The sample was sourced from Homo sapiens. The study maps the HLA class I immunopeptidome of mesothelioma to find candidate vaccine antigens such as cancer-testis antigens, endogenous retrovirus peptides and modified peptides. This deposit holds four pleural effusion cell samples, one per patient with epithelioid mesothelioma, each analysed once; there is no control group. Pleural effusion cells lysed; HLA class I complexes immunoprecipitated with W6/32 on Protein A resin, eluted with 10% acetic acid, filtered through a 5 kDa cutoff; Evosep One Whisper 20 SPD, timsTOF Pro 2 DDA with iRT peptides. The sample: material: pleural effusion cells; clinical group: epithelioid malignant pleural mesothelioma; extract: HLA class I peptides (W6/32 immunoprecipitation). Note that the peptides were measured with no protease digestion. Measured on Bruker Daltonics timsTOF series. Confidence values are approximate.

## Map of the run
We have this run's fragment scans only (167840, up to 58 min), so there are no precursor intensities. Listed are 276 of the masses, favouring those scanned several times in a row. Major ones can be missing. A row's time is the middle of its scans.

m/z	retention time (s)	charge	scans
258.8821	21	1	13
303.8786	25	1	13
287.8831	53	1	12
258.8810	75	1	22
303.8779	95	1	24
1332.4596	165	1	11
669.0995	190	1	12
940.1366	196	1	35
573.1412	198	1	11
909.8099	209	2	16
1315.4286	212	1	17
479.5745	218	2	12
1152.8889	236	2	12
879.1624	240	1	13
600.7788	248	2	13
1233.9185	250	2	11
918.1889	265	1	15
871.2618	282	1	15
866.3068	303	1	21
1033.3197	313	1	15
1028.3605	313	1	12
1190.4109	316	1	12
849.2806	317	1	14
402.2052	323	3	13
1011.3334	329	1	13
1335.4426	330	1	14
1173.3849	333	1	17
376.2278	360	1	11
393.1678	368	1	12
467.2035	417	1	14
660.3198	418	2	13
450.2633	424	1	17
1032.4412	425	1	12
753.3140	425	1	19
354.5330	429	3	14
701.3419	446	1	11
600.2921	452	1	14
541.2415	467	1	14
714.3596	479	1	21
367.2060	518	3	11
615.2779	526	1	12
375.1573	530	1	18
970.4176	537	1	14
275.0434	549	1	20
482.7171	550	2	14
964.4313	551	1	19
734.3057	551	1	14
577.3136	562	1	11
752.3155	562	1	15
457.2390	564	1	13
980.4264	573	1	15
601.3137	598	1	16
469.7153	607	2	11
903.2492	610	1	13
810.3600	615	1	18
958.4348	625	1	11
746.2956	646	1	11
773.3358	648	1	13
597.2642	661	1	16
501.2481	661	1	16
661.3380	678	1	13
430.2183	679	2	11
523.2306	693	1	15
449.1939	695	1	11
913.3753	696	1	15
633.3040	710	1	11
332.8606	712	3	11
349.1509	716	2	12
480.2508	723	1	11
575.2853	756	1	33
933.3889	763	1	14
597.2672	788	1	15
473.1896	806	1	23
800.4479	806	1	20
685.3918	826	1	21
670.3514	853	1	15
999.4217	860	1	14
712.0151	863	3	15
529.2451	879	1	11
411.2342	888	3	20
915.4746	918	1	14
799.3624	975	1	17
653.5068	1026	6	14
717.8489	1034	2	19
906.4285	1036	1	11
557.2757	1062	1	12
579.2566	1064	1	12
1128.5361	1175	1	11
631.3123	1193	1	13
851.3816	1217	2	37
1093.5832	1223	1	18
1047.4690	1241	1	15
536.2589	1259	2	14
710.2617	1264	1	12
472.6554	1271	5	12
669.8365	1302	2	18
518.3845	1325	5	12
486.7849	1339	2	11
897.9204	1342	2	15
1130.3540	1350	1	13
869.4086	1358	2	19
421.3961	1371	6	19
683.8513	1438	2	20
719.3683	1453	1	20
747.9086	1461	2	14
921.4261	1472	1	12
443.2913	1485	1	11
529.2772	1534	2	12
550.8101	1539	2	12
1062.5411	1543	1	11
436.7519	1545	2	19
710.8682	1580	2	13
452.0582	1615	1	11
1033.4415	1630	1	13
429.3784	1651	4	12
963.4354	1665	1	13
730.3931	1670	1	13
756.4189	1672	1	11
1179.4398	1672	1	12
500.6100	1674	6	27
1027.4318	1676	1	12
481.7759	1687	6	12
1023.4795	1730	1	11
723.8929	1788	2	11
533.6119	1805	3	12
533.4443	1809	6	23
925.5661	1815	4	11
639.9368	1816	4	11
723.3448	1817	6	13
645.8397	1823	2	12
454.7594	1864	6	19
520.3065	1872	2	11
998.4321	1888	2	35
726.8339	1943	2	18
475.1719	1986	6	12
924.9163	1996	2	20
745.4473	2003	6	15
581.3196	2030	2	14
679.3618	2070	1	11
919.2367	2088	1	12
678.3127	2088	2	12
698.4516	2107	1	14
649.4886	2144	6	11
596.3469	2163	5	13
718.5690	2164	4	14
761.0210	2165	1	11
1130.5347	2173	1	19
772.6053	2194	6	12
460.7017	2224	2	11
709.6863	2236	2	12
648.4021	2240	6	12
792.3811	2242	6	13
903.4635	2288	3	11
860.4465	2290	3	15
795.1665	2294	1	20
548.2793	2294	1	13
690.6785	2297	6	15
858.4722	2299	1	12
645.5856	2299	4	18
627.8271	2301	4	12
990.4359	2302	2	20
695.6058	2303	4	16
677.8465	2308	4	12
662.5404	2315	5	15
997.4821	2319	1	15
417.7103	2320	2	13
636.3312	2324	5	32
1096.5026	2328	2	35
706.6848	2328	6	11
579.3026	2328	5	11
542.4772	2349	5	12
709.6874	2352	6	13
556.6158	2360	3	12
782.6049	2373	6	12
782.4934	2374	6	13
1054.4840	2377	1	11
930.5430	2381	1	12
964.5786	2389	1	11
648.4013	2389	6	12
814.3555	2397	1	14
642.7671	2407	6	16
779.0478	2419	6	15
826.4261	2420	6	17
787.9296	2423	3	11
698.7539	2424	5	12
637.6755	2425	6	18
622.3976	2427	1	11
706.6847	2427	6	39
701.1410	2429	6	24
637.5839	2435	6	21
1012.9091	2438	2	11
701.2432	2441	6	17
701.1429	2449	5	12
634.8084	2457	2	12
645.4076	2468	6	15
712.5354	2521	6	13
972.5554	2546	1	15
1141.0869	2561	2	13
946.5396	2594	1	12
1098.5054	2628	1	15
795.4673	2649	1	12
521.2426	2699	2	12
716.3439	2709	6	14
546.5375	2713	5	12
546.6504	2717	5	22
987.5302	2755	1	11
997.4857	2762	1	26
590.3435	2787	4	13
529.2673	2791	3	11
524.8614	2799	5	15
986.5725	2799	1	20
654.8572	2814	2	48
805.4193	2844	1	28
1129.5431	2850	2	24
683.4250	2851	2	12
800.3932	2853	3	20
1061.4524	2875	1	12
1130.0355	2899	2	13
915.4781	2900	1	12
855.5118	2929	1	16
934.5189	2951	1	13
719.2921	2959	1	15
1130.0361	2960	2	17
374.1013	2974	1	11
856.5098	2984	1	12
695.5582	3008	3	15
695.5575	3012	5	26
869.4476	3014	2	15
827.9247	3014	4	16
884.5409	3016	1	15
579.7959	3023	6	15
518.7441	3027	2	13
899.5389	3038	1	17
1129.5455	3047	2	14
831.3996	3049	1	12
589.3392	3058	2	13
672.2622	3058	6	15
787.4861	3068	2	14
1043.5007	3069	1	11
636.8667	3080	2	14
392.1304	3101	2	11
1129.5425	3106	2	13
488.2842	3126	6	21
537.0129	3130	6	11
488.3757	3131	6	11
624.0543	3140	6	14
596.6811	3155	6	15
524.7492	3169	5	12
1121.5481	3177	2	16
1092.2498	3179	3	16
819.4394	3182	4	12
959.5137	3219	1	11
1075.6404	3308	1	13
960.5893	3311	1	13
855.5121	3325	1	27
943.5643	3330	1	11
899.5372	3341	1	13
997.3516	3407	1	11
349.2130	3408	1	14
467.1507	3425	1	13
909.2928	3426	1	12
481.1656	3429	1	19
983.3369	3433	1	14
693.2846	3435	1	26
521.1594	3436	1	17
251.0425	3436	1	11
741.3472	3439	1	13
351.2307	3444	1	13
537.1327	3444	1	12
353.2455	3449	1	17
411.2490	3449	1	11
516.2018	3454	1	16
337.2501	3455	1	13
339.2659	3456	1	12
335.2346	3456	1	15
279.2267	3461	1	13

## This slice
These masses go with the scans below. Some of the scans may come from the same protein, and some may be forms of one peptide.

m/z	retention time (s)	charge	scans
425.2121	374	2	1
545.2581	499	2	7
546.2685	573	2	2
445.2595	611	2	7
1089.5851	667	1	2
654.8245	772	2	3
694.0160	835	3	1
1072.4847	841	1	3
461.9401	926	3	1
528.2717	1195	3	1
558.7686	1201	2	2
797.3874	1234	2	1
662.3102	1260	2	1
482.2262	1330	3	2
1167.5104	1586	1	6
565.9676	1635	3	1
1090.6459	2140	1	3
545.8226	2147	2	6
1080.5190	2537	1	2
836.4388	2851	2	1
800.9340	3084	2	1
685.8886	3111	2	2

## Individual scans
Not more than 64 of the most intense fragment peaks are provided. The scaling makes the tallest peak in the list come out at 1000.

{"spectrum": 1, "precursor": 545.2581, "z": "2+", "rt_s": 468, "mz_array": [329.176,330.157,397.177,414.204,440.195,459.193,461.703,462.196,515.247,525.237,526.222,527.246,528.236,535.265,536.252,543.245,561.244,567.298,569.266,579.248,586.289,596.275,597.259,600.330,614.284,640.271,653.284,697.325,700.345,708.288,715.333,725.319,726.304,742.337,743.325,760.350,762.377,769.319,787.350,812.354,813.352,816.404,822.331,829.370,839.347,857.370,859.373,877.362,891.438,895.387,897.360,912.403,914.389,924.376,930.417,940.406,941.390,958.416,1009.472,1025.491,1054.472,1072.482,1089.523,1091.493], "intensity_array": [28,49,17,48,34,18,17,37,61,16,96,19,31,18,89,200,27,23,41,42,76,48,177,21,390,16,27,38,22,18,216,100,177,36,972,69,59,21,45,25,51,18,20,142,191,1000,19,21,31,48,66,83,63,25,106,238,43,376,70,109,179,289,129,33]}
Ion assignments: 414.204: b3+; 543.245: b4+; 614.284: b5+; 743.325: b6+; 857.370: b7+; 958.416: b8+; 329.176: y3-H2O+; 330.157: y3-NH3+; 787.350: y7-H2O+; 397.177: b3-NH3+; 525.237: b4-H2O+; 526.222: b4-NH3+; 596.275: b5-H2O+; 597.259: b5-NH3+; 725.319: b6-H2O+; 726.304: b6-NH3+; 839.347: b7-H2O+; 940.406: b8-H2O+; 941.390: b8-NH3+; 515.247: a4+; 586.289: a5+; 715.333: a6+; 829.370: a7+; 930.417: a8+; 536.252: p-H2O++
Proposed sequence: QREEAENTL
Reliability: 99%
Also possible: n/a
Protein: Vimentin (VIM, P08670)

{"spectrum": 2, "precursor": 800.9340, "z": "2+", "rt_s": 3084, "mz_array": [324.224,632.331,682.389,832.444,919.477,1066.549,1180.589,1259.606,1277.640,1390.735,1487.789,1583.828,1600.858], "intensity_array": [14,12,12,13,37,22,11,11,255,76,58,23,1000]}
Ion assignments: 632.331: y5+; 832.444: y7+; 919.477: y8+; 1066.549: y9+; 1180.589: y10+; 1277.640: y11+; 1390.735: y12+; 1487.789: y13+; 324.224: b3+; 682.389: b6+; 1600.858: p+
Proposed sequence: LPLPNFSSLNLRET
Reliability: 99%
Also possible: n/a
Protein: Vimentin (VIM, P08670)

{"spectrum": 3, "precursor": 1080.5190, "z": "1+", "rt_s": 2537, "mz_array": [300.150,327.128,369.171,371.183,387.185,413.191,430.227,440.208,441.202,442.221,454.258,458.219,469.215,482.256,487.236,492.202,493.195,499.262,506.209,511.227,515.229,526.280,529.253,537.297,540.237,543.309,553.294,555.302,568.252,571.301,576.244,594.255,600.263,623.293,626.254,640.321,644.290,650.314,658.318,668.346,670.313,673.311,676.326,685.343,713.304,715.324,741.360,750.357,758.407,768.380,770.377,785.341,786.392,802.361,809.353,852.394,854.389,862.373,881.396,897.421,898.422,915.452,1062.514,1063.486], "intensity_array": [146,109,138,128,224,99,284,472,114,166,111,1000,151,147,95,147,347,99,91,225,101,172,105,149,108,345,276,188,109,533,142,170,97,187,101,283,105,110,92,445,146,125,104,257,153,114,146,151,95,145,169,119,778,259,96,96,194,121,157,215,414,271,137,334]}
Ion assignments: 623.293: y5+; 809.353: y7+; 387.185: b4+; 458.219: b5+; 571.301: b6+; 685.343: b7+; 786.392: b8+; 915.452: b9+; 492.202: y4-H2O+; 676.326: y6-H2O+; 862.373: y8-H2O+; 440.208: b5-H2O+; 553.294: b6-H2O+; 768.380: b8-H2O+; 897.421: b9-H2O+; 898.422: b9-NH3+; 430.227: a5+; 543.309: a6+; 1062.514: p-H2O+; 1063.486: p-NH3+; 300.150: internal LAD; 371.183: internal LADA
Proposed sequence: SLADAINTEF
Reliability: 99%
Also possible: n/a
Protein: Vimentin (VIM, P08670)

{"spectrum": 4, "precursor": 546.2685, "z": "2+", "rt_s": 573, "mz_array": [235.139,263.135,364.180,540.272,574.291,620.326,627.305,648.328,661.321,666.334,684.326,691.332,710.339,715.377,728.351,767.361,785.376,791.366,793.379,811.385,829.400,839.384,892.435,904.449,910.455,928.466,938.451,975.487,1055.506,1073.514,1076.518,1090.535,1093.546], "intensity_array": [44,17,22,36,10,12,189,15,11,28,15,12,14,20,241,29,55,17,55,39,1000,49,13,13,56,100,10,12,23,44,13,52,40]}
Ion assignments: 540.272: y4+; 627.305: y5+; 728.351: y6+; 829.400: y7+; 928.466: y8+; 263.135: b2+; 364.180: b3+; 910.455: b8+; 710.339: y6-H2O+; 811.385: y7-H2O+; 892.435: b8-H2O+; 235.139: a2+
Proposed sequence: YVTTSTRTY
Reliability: 99%
Also possible: n/a
Protein: Vimentin (VIM, P08670)

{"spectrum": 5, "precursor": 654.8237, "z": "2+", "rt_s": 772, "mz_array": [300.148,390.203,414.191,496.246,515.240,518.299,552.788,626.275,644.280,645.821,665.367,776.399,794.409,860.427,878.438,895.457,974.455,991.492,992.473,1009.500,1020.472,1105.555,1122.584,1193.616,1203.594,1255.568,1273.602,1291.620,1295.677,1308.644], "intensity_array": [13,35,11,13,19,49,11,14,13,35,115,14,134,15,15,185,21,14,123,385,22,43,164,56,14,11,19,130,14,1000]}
Ion assignments: 390.203: y3+; 518.299: y4+; 665.367: y5+; 794.409: y6+; 895.457: y7+; 1009.500: y8+; 1122.584: y9+; 1193.616: y10+; 300.148: b3+; 414.191: b4+; 515.240: b5+; 644.280: b6+; 776.399: y6-H2O+; 878.438: y7-NH3+; 991.492: y8-H2O+; 992.473: y8-NH3+; 496.246: y8-H2O++; 1105.555: y9-NH3+; 552.788: y9-H2O++; 626.275: b6-H2O+; 645.821: p-H2O++; 1308.644: p+
Proposed sequence: DAINTEFKNTR
Reliability: 99%
Also possible: n/a
Protein: Vimentin (VIM, P08670)

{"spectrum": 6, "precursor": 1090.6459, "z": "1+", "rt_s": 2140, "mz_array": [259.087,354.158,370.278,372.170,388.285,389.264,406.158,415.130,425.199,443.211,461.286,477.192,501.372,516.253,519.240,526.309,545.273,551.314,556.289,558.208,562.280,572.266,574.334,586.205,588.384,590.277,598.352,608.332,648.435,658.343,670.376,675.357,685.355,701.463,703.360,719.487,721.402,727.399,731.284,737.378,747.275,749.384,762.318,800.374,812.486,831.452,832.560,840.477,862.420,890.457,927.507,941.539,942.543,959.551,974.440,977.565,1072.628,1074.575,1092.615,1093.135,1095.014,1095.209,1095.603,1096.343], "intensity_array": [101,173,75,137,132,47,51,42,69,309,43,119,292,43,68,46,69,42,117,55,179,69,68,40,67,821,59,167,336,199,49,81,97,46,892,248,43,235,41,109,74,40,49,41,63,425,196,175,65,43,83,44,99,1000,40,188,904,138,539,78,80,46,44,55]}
Ion assignments: 388.285: y3+; 501.372: y4+; 648.435: y5+; 719.487: y6+; 832.560: y7+; 259.087: b2+; 372.170: b3+; 443.211: b4+; 590.277: b5+; 703.360: b6+; 831.452: b7+; 959.551: b8+; 370.278: y3-H2O+; 425.199: b4-H2O+; 572.266: b5-H2O+; 685.355: b6-H2O+; 941.539: b8-H2O+; 562.280: a5+; 675.357: a6+; 1072.628: p-H2O+
Proposed sequence: EEIAFLKKL
Reliability: 99%
Also possible: n/a
Protein: Vimentin (VIM, P08670)

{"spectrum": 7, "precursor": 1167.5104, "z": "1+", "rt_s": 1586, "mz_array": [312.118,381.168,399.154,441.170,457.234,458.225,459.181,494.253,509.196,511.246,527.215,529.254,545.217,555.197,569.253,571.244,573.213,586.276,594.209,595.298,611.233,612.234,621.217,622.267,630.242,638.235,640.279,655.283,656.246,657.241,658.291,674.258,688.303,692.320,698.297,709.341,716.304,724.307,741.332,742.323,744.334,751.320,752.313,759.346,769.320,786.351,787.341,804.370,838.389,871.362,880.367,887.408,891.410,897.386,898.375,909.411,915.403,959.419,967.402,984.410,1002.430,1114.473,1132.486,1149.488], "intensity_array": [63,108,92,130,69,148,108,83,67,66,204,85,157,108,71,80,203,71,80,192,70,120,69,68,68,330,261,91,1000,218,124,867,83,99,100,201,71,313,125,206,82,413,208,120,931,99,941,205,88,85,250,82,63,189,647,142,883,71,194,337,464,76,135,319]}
Ion assignments: 381.168: y3+; 494.253: y4+; 595.298: y5+; 709.341: y6+; 838.389: y7+; 909.411: y8+; 459.181: b4+; 573.213: b5+; 674.258: b6+; 787.341: b7+; 915.403: b8+; 1002.430: b9+; 692.320: y6-NH3+; 891.410: y8-H2O+; 555.197: b5-H2O+; 656.246: b6-H2O+; 657.241: b6-NH3+; 769.320: b7-H2O+; 897.386: b8-H2O+; 898.375: b8-NH3+; 984.410: b9-H2O+; 545.217: a5+; 759.346: a7+; 887.408: a8+; 1149.488: p-H2O+; 457.234: internal NTLQ; 458.225: internal ENTL
Proposed sequence: EEAENTLQSF
Reliability: 99%
Also possible: n/a
Protein: Vimentin (VIM, P08670)

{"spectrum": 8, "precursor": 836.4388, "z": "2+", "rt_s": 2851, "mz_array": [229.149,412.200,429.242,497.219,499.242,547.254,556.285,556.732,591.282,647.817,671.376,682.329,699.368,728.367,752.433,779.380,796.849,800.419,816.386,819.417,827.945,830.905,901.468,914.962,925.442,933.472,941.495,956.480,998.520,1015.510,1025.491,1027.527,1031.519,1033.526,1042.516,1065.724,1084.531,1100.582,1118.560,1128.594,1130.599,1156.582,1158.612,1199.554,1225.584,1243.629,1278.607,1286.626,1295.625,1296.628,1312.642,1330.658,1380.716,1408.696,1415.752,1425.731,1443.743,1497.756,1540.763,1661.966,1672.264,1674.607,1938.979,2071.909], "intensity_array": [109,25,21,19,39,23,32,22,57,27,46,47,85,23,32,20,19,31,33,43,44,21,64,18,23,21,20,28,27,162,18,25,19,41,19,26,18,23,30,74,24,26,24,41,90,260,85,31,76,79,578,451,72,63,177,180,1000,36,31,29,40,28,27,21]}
Ion assignments: 229.149: y2+; 671.376: b6+; 800.419: b7+; 901.468: b8+; 1015.510: b9+; 1128.594: b10+; 1243.629: b11+; 1330.658: b12+; 1443.743: b13+; 1540.763: b14+; 499.242: b9-H2O++; 556.285: b10-NH3++; 1225.584: b11-H2O+; 1312.642: b12-H2O+; 1425.731: b13-H2O+; 1415.752: a13+; 827.945: p-NH3++
Proposed sequence: SSLNLRETNLDSLPL
Reliability: 99%
Also possible: n/a
Protein: Vimentin (VIM, P08670)

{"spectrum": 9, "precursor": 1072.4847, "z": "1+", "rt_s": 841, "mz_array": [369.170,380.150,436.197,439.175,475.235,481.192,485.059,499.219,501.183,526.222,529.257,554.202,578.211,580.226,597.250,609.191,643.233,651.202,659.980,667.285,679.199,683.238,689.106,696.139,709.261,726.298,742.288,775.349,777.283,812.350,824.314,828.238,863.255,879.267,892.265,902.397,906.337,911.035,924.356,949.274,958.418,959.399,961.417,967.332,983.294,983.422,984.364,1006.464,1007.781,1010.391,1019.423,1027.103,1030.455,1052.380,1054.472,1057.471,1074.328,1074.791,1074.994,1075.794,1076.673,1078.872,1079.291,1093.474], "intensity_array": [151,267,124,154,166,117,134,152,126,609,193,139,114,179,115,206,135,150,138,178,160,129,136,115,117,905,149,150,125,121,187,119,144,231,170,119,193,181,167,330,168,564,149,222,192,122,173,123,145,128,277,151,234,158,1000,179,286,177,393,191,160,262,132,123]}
Relative to scan 1, the neutral mass is about 17.02 Da lighter. Shifted by that mass: scan 1's b4+ to 526.222, b5+ to 597.250, b6+ to 726.298.
Ion assignments: 526.222: b4+; 597.250: b5+; 726.298: b6+; 529.257: y5-H2O+; 580.226: b5-NH3+; 709.261: b6-NH3+; 924.356: b8-NH3+; 1054.472: p-H2O+
Proposed sequence: [Gln->pyro-Glu]-QREEAENTL
Reliability: 90%
Also possible: n/a
Protein: Vimentin (VIM, P08670)

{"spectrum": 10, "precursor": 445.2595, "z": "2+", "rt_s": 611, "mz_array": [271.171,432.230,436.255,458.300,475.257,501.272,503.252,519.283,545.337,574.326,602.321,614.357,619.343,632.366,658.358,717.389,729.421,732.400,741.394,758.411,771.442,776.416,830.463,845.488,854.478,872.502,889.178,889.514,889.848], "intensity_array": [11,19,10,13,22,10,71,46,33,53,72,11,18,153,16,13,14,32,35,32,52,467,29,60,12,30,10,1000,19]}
Ion assignments: 458.300: y4+; 545.337: y5+; 632.366: y6+; 503.252: b5+; 602.321: b6+; 758.411: b7+; 271.171: y2-NH3+; 614.357: y6-H2O+; 771.442: y7-NH3+; 741.394: b7-NH3+; 475.257: a5+; 574.326: a6+; 436.255: p-H2O++; 889.514: p+
Proposed sequence: TRSSAVRL
Reliability: 99%
Also possible: n/a
Protein: Vimentin (VIM, P08670)

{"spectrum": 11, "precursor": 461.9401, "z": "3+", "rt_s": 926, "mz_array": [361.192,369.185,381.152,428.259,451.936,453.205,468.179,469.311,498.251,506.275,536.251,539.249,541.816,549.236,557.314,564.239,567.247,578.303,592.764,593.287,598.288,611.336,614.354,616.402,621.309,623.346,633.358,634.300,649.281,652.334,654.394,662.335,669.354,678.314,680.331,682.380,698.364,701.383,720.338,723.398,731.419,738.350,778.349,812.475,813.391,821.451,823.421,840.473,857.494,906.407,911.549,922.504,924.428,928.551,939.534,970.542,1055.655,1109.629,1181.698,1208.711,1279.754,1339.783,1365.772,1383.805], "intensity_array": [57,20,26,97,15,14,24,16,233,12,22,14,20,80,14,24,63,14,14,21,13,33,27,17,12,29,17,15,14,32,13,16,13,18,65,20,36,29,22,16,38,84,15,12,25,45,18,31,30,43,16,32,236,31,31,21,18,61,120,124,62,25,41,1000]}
Ion assignments: 428.259: y4+; 614.354: y6+; 701.383: y7+; 970.542: y9+; 857.494: b8+; 1109.629: y10-NH3+; 1208.711: y11-NH3+; 1279.754: y12-NH3+; 840.473: b8-NH3+; 939.534: b9-NH3+; 1383.805: p+
Proposed sequence: SAVRLRSSVPGVR
Reliability: 90%
Also possible: n/a
Protein: Vimentin (VIM, P08670)

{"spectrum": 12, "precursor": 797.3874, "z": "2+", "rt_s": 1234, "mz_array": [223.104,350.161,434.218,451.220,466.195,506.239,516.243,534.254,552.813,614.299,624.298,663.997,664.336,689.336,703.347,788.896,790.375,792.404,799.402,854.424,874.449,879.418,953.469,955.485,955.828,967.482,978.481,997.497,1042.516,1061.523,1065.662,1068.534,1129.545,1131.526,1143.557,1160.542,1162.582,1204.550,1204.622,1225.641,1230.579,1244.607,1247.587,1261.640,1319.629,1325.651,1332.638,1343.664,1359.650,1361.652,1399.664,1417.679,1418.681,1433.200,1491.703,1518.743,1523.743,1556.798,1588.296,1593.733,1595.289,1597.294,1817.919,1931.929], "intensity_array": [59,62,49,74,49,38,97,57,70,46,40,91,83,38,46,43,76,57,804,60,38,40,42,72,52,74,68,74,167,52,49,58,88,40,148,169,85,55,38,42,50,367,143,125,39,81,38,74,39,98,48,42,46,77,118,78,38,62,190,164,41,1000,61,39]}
Ion assignments: 434.218: y5+; 854.424: y8+; 955.485: y9+; 1042.516: y10+; 1143.557: y11+; 1244.607: y12+; 1343.664: y13+; 350.161: b3+; 451.220: b4+; 997.497: b9+; 1160.542: b10+; 1247.587: b11+; 624.298: b11++; 1417.679: b13+; 614.299: y12-NH3++; 1325.651: y13-H2O+; 534.254: b5-H2O+; 879.418: b8-NH3+; 1230.579: b11-NH3+; 1399.664: b13-H2O+; 223.104: a2+; 788.896: p-NH3++; 1418.681: b13+ isotope
Proposed sequence: SYVTTSTRTYSLGSA
Reliability: 99%
Also possible: n/a
Protein: Vimentin (VIM, P08670)

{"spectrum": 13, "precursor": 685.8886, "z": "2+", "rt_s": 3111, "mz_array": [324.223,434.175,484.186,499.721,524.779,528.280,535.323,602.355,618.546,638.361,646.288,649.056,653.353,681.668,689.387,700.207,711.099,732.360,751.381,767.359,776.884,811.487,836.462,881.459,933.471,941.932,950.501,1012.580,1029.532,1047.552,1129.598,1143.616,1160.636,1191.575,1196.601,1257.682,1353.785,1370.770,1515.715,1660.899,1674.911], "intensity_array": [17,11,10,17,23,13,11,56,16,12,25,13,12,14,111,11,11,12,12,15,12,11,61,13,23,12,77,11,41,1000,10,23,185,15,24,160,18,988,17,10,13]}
Against scan 2, this peptide measures about 230.09 Da lighter. The peaks in common include scan 2's b3+. Shifted by that mass: that scan's y7+ to 602.355 (y5+ here), y8+ to 689.387 (y6+ here), y9+ to 836.462 (y7+ here), y10+ to 950.501 (y8+ here), y11+ to 1047.552 (y9+ here).
Ion assignments: 602.355: y5+; 689.387: y6+; 836.462: y7+; 950.501: y8+; 1047.552: y9+; 1160.636: y10+; 1257.682: y11+; 324.223: b3+; 535.323: b5+; 933.471: y8-NH3+; 1029.532: y9-H2O+; 1143.616: y10-NH3+; 1370.770: p+
Proposed sequence: LPLPNFSSLNLR
Reliability: 99%
Also possible: n/a
Protein: Vimentin (VIM, P08670)

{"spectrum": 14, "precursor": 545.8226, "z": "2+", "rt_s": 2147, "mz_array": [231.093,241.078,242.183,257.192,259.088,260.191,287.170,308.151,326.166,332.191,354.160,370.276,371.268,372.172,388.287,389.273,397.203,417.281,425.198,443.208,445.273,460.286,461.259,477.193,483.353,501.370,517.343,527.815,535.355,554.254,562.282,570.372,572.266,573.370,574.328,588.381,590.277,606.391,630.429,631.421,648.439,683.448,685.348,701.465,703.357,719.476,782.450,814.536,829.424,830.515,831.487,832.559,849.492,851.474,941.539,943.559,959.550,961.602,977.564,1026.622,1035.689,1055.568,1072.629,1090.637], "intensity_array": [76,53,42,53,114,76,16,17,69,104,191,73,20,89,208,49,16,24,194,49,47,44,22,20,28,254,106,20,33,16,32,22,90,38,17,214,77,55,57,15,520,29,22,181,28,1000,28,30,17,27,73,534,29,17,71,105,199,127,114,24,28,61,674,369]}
Same neutral mass as scan 6, in a different charge state and at about the same time. Shared peaks include scan 6's b5+, b6+, b8+, y3+, y4+, y5+, y6+ and y7+.
Ion assignments: 260.191: y2+; 388.287: y3+; 501.370: y4+; 648.439: y5+; 719.476: y6+; 832.559: y7+; 961.602: y8+; 259.088: b2+; 372.172: b3+; 443.208: b4+; 590.277: b5+; 703.357: b6+; 959.550: b8+; 242.183: y2-H2O+; 370.276: y3-H2O+; 371.268: y3-NH3+; 483.353: y4-H2O+; 631.421: y5-NH3+; 241.078: b2-H2O+; 354.160: b3-H2O+; 425.198: b4-H2O+; 572.266: b5-H2O+; 685.348: b6-H2O+; 941.539: b8-H2O+; 231.093: a2+; 562.282: a5+; 1090.637: p+; 257.192: internal KK; 332.191: internal IAF; 445.273: internal IAFL; 460.286: internal AFLK; 517.343: internal FLKK
Proposed sequence: EEIAFLKKL
Reliability: 99%
Also possible: n/a
Protein: Vimentin (VIM, P08670)

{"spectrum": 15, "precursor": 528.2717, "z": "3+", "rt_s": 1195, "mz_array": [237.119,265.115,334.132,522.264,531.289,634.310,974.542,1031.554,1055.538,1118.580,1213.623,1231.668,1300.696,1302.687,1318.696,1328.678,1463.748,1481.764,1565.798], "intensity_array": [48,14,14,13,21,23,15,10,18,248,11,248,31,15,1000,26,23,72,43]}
Ion assignments: 634.310: y6+; 974.542: y9+; 531.289: y10++; 1118.580: y11+; 1231.668: y12+; 1318.696: y13+; 1481.764: y14+; 265.115: b2+; 522.264: b5+; 1300.696: y13-H2O+; 1463.748: y14-H2O+; 334.132: b3-H2O+; 237.119: a2+
Proposed sequence: TYSLGSALRPSTSRS
Reliability: 99%
Also possible: n/a
Protein: Vimentin (VIM, P08670)

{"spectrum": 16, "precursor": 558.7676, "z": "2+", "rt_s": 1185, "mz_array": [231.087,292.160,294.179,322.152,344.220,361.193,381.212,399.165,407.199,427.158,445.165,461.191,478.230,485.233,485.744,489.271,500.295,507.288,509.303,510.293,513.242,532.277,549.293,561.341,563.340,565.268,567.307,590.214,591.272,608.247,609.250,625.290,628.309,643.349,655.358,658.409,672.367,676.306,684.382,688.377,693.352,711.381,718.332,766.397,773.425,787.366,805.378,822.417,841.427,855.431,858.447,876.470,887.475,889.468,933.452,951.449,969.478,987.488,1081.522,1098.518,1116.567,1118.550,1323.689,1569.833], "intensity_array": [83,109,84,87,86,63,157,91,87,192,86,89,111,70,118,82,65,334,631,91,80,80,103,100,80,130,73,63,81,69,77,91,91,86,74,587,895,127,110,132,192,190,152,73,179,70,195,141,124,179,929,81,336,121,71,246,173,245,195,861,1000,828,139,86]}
Ion assignments: 294.179: y2+; 381.212: y3+; 509.303: y4+; 672.367: y5+; 858.447: y6+; 987.488: y7+; 445.165: b3+; 951.449: b7+; 841.427: y6-NH3+; 969.478: y7-H2O+; 427.158: b3-H2O+; 590.214: b4-H2O+; 933.452: b7-H2O+; 507.288: internal YKSK; 565.268: internal WYKS
Proposed sequence: EEWYKSKF
Reliability: 99%
Also possible: n/a
Protein: Vimentin (VIM, P08670) (or a close relative)

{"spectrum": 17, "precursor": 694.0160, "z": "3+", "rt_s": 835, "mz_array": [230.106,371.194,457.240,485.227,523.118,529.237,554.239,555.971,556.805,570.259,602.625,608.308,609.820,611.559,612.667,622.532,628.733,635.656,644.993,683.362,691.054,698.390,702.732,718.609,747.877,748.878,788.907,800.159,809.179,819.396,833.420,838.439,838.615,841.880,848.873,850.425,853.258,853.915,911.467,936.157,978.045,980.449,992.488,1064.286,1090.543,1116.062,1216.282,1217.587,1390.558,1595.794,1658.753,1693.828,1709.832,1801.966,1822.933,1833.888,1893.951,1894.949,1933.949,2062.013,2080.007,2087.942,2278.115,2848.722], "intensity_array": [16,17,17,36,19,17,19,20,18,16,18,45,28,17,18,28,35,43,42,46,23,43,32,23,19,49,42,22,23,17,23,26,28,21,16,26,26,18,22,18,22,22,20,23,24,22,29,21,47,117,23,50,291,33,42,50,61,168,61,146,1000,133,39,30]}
Ion assignments: 1090.543: y9+; 609.820: y10++; 683.362: y11++; 747.877: y12++; 1595.794: y13+; 1709.832: y14+; 1822.933: y15+; 608.308: y15+++; 1893.951: y16+; 371.194: b4+; 485.227: b5+; 788.907: b14++; 1833.888: b16+; 230.106: a3+; 457.240: a5+; 2080.007: p+
Proposed sequence: ADAINTEFKNTRTNEKVE
Reliability: 99%
Also possible: n/a
Protein: Vimentin (VIM, P08670)

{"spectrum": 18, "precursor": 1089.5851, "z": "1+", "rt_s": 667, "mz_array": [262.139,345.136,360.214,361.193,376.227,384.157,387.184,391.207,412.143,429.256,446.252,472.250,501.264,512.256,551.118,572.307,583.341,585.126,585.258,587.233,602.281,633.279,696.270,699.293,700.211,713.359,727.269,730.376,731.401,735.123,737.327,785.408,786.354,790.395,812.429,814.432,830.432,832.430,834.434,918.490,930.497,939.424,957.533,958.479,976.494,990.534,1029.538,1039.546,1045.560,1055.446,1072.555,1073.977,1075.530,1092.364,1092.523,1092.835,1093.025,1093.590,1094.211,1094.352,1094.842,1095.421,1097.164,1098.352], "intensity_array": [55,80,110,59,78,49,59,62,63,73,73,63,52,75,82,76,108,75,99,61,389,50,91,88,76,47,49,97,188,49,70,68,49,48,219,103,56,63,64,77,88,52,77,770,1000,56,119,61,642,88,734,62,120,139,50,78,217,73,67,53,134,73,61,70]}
Ion assignments: 360.214: y3+; 832.430: y7+; 602.281: b5+; 730.376: b6+; 958.479: b8+; 814.432: y7-H2O+; 585.258: b5-NH3+; 713.359: b6-NH3+; 812.429: b7-NH3+; 930.497: a8+; 1072.555: p-NH3+; 345.136: internal TNE
Proposed sequence: TRTNEKVEL
Reliability: 99%
Also possible: n/a
Protein: Vimentin (VIM, P08670) (or a close relative)

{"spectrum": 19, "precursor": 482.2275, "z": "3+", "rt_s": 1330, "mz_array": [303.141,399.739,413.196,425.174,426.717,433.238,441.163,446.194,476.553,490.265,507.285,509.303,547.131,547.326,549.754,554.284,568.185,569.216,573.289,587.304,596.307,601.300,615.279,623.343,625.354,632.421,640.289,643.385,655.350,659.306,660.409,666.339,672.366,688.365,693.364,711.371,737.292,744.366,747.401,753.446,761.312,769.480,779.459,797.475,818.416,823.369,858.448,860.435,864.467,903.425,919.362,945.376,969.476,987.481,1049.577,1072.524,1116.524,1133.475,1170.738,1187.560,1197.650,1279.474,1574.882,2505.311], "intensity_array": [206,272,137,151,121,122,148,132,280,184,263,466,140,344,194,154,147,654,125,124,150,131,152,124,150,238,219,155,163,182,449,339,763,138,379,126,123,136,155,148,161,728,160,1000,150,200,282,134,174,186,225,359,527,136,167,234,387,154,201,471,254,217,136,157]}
Against scan 16, this peptide measures about 328.14 Da heavier. Recurring here: scan 16's y4+, y5+, y6+ and y7+.
Ion assignments: 509.303: y4+; 672.366: y5+; 858.448: y6+; 987.481: y7+; 1116.524: y8+; 1187.560: y9+; 640.289: b10++; 969.476: y7-H2O+; 549.754: y8-H2O++; 441.163: b4-NH3+; 569.216: b5-H2O+; 1133.475: b9-H2O+; 476.553: p-NH3+++; 507.285: internal YKSK
Proposed sequence: QEAEEWYKSKF
Reliability: 99%
Also possible: n/a
Protein: Vimentin (VIM, P08670)

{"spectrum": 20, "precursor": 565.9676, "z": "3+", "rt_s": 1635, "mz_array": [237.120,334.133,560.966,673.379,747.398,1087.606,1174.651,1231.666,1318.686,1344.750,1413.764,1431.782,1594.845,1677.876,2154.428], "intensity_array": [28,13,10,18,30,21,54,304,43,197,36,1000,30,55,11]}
Compared with scan 15, the neutral mass is about 113.09 Da heavier. Moved by the same mass: scan 15's y6+ to 747.398 (y7+ here), y9+ to 1087.606 (y10+ here), y11+ to 1231.666 (y12+ here), y12+ to 1344.750 (y13+ here), y13+ to 1431.782 (y14+ here).
Ion assignments: 747.398: y7+; 1087.606: y10+; 1174.651: y11+; 1231.666: y12+; 1344.750: y13+; 1431.782: y14+; 1594.845: y15+; 1413.764: y14-H2O+; 237.120: a2+
Proposed sequence: TYSLGSALRPSTSRSL
Reliability: 90%
Also possible: n/a
Protein: Vimentin (VIM, P08670)

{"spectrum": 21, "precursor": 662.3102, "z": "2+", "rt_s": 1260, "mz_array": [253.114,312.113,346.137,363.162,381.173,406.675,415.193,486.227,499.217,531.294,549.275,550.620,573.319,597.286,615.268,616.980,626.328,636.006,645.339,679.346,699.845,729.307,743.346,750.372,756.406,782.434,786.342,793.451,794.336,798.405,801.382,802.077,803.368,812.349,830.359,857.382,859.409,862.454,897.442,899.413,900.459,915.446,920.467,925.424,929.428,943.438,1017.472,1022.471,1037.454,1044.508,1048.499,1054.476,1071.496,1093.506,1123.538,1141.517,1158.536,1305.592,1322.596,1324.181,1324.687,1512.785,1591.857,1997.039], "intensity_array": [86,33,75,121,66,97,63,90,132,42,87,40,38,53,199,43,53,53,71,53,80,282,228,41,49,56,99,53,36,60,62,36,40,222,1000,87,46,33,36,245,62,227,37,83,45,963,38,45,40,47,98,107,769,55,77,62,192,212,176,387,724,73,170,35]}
Compared with scan 7, the neutral mass is about 156.10 Da heavier. Recurring here: that scan's y3+. Moved by the same mass: scan 7's b5+ to 729.307 (b6+ here), b6+ to 830.359 (b7+ here), b7+ to 943.438 (b8+ here), b8+ to 1071.496 (b9+ here), b9+ to 1158.536 (b10+ here).
Ion assignments: 253.114: y2+; 381.173: y3+; 415.193: b3+; 486.227: b4+; 615.268: b5+; 729.307: b6+; 830.359: b7+; 943.438: b8+; 1071.496: b9+; 1158.536: b10+; 363.162: y3-H2O+; 812.349: b7-H2O+; 406.675: b7-H2O++; 925.424: b8-H2O+; 1054.476: b9-NH3+; 1141.517: b10-NH3+; 915.446: a8+
Proposed sequence: REEAENTLQSF
Reliability: 99%
Also possible: n/a
Protein: Vimentin (VIM, P08670)

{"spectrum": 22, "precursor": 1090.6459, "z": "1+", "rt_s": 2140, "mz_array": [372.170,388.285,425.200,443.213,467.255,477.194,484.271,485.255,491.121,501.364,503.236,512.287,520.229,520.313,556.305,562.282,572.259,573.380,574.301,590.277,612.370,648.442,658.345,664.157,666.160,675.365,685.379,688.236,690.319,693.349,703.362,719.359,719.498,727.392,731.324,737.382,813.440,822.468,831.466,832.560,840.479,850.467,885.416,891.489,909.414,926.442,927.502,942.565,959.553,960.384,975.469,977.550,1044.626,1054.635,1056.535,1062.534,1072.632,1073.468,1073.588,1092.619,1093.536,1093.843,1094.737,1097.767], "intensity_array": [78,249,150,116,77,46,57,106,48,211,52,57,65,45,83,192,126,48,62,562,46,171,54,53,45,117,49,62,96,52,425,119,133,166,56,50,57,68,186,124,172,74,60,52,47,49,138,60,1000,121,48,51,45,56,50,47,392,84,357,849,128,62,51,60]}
Same precursor as scan 6 and at about the same time. The peaks in common include that scan's b5+, b6+, b7+, b8+, y3+, y4+, y5+ and y7+.
Ion assignments: 388.285: y3+; 501.364: y4+; 648.442: y5+; 832.560: y7+; 372.170: b3+; 443.213: b4+; 590.277: b5+; 703.362: b6+; 831.466: b7+; 959.553: b8+; 425.200: b4-H2O+; 572.259: b5-H2O+; 813.440: b7-H2O+; 562.282: a5+; 675.365: a6+; 1072.632: p-H2O+; 1073.588: p-NH3+
Proposed sequence: EEIAFLKKL
Reliability: 99%
Also possible: n/a
Protein: Vimentin (VIM, P08670)

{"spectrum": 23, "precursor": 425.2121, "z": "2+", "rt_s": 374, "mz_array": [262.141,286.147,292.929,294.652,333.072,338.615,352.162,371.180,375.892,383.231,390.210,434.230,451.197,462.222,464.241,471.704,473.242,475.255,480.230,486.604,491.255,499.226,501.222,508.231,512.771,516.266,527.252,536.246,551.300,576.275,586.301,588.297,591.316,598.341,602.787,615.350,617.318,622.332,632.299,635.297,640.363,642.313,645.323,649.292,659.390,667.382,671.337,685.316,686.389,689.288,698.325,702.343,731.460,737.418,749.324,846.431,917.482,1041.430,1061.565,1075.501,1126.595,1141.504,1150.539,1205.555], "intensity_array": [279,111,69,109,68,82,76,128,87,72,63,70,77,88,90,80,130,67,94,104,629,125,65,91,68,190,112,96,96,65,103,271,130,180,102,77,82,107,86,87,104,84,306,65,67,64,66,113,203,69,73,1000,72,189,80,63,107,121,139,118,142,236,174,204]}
Ion assignments: 262.141: y2+; 434.230: y4+; 491.255: y5+; 294.652: y6++; 645.323: y7+; 702.343: y8+; 588.297: b7+; 473.242: y5-H2O+; 286.147: y6-NH3++; 685.316: y8-NH3+; 499.226: b6-H2O+
Proposed sequence: FGGPGTASR
Reliability: 99%
Also possible: n/a
Protein: Vimentin (VIM, P08670)

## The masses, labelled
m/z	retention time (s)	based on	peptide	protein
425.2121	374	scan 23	FGGPGTASR	VIM
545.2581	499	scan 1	QREEAENTL	VIM
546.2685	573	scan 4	YVTTSTRTY	VIM
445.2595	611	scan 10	TRSSAVRL	VIM
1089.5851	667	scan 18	TRTNEKVEL	VIM (or a close relative)
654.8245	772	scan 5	DAINTEFKNTR	VIM
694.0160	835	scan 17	ADAINTEFKNTRTNEKVE	VIM
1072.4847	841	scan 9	[Gln->pyro-Glu]-QREEAENTL	VIM
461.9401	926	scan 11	SAVRLRSSVPGVR	VIM
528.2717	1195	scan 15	TYSLGSALRPSTSRS	VIM
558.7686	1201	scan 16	EEWYKSKF	VIM (or a close relative)
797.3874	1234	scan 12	SYVTTSTRTYSLGSA	VIM
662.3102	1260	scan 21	REEAENTLQSF	VIM
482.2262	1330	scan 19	QEAEEWYKSKF	VIM
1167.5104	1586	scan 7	EEAENTLQSF	VIM
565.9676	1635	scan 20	TYSLGSALRPSTSRSL	VIM
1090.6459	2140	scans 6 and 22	EEIAFLKKL	VIM
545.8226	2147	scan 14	EEIAFLKKL	VIM
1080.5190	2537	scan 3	SLADAINTEF	VIM
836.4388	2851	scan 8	SSLNLRETNLDSLPL	VIM
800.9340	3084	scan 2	LPLPNFSSLNLRET	VIM
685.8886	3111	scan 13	LPLPNFSSLNLR	VIM

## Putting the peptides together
- Scans 1, 2, 3, 4, 5, 6, 7, 8, 9, 10, 11, 12, 13, 14, 15, 16, 17, 18, 19, 20, 21, 22 and 23: 20 peptides of Vimentin (VIM, P08670). These scans cover residues 15-23, 29-52, 63-78, 87-107, 195-206, 229-237, 285-295 and 413-433 of its 466 residues. 2 of the peptides could also come from a close relative.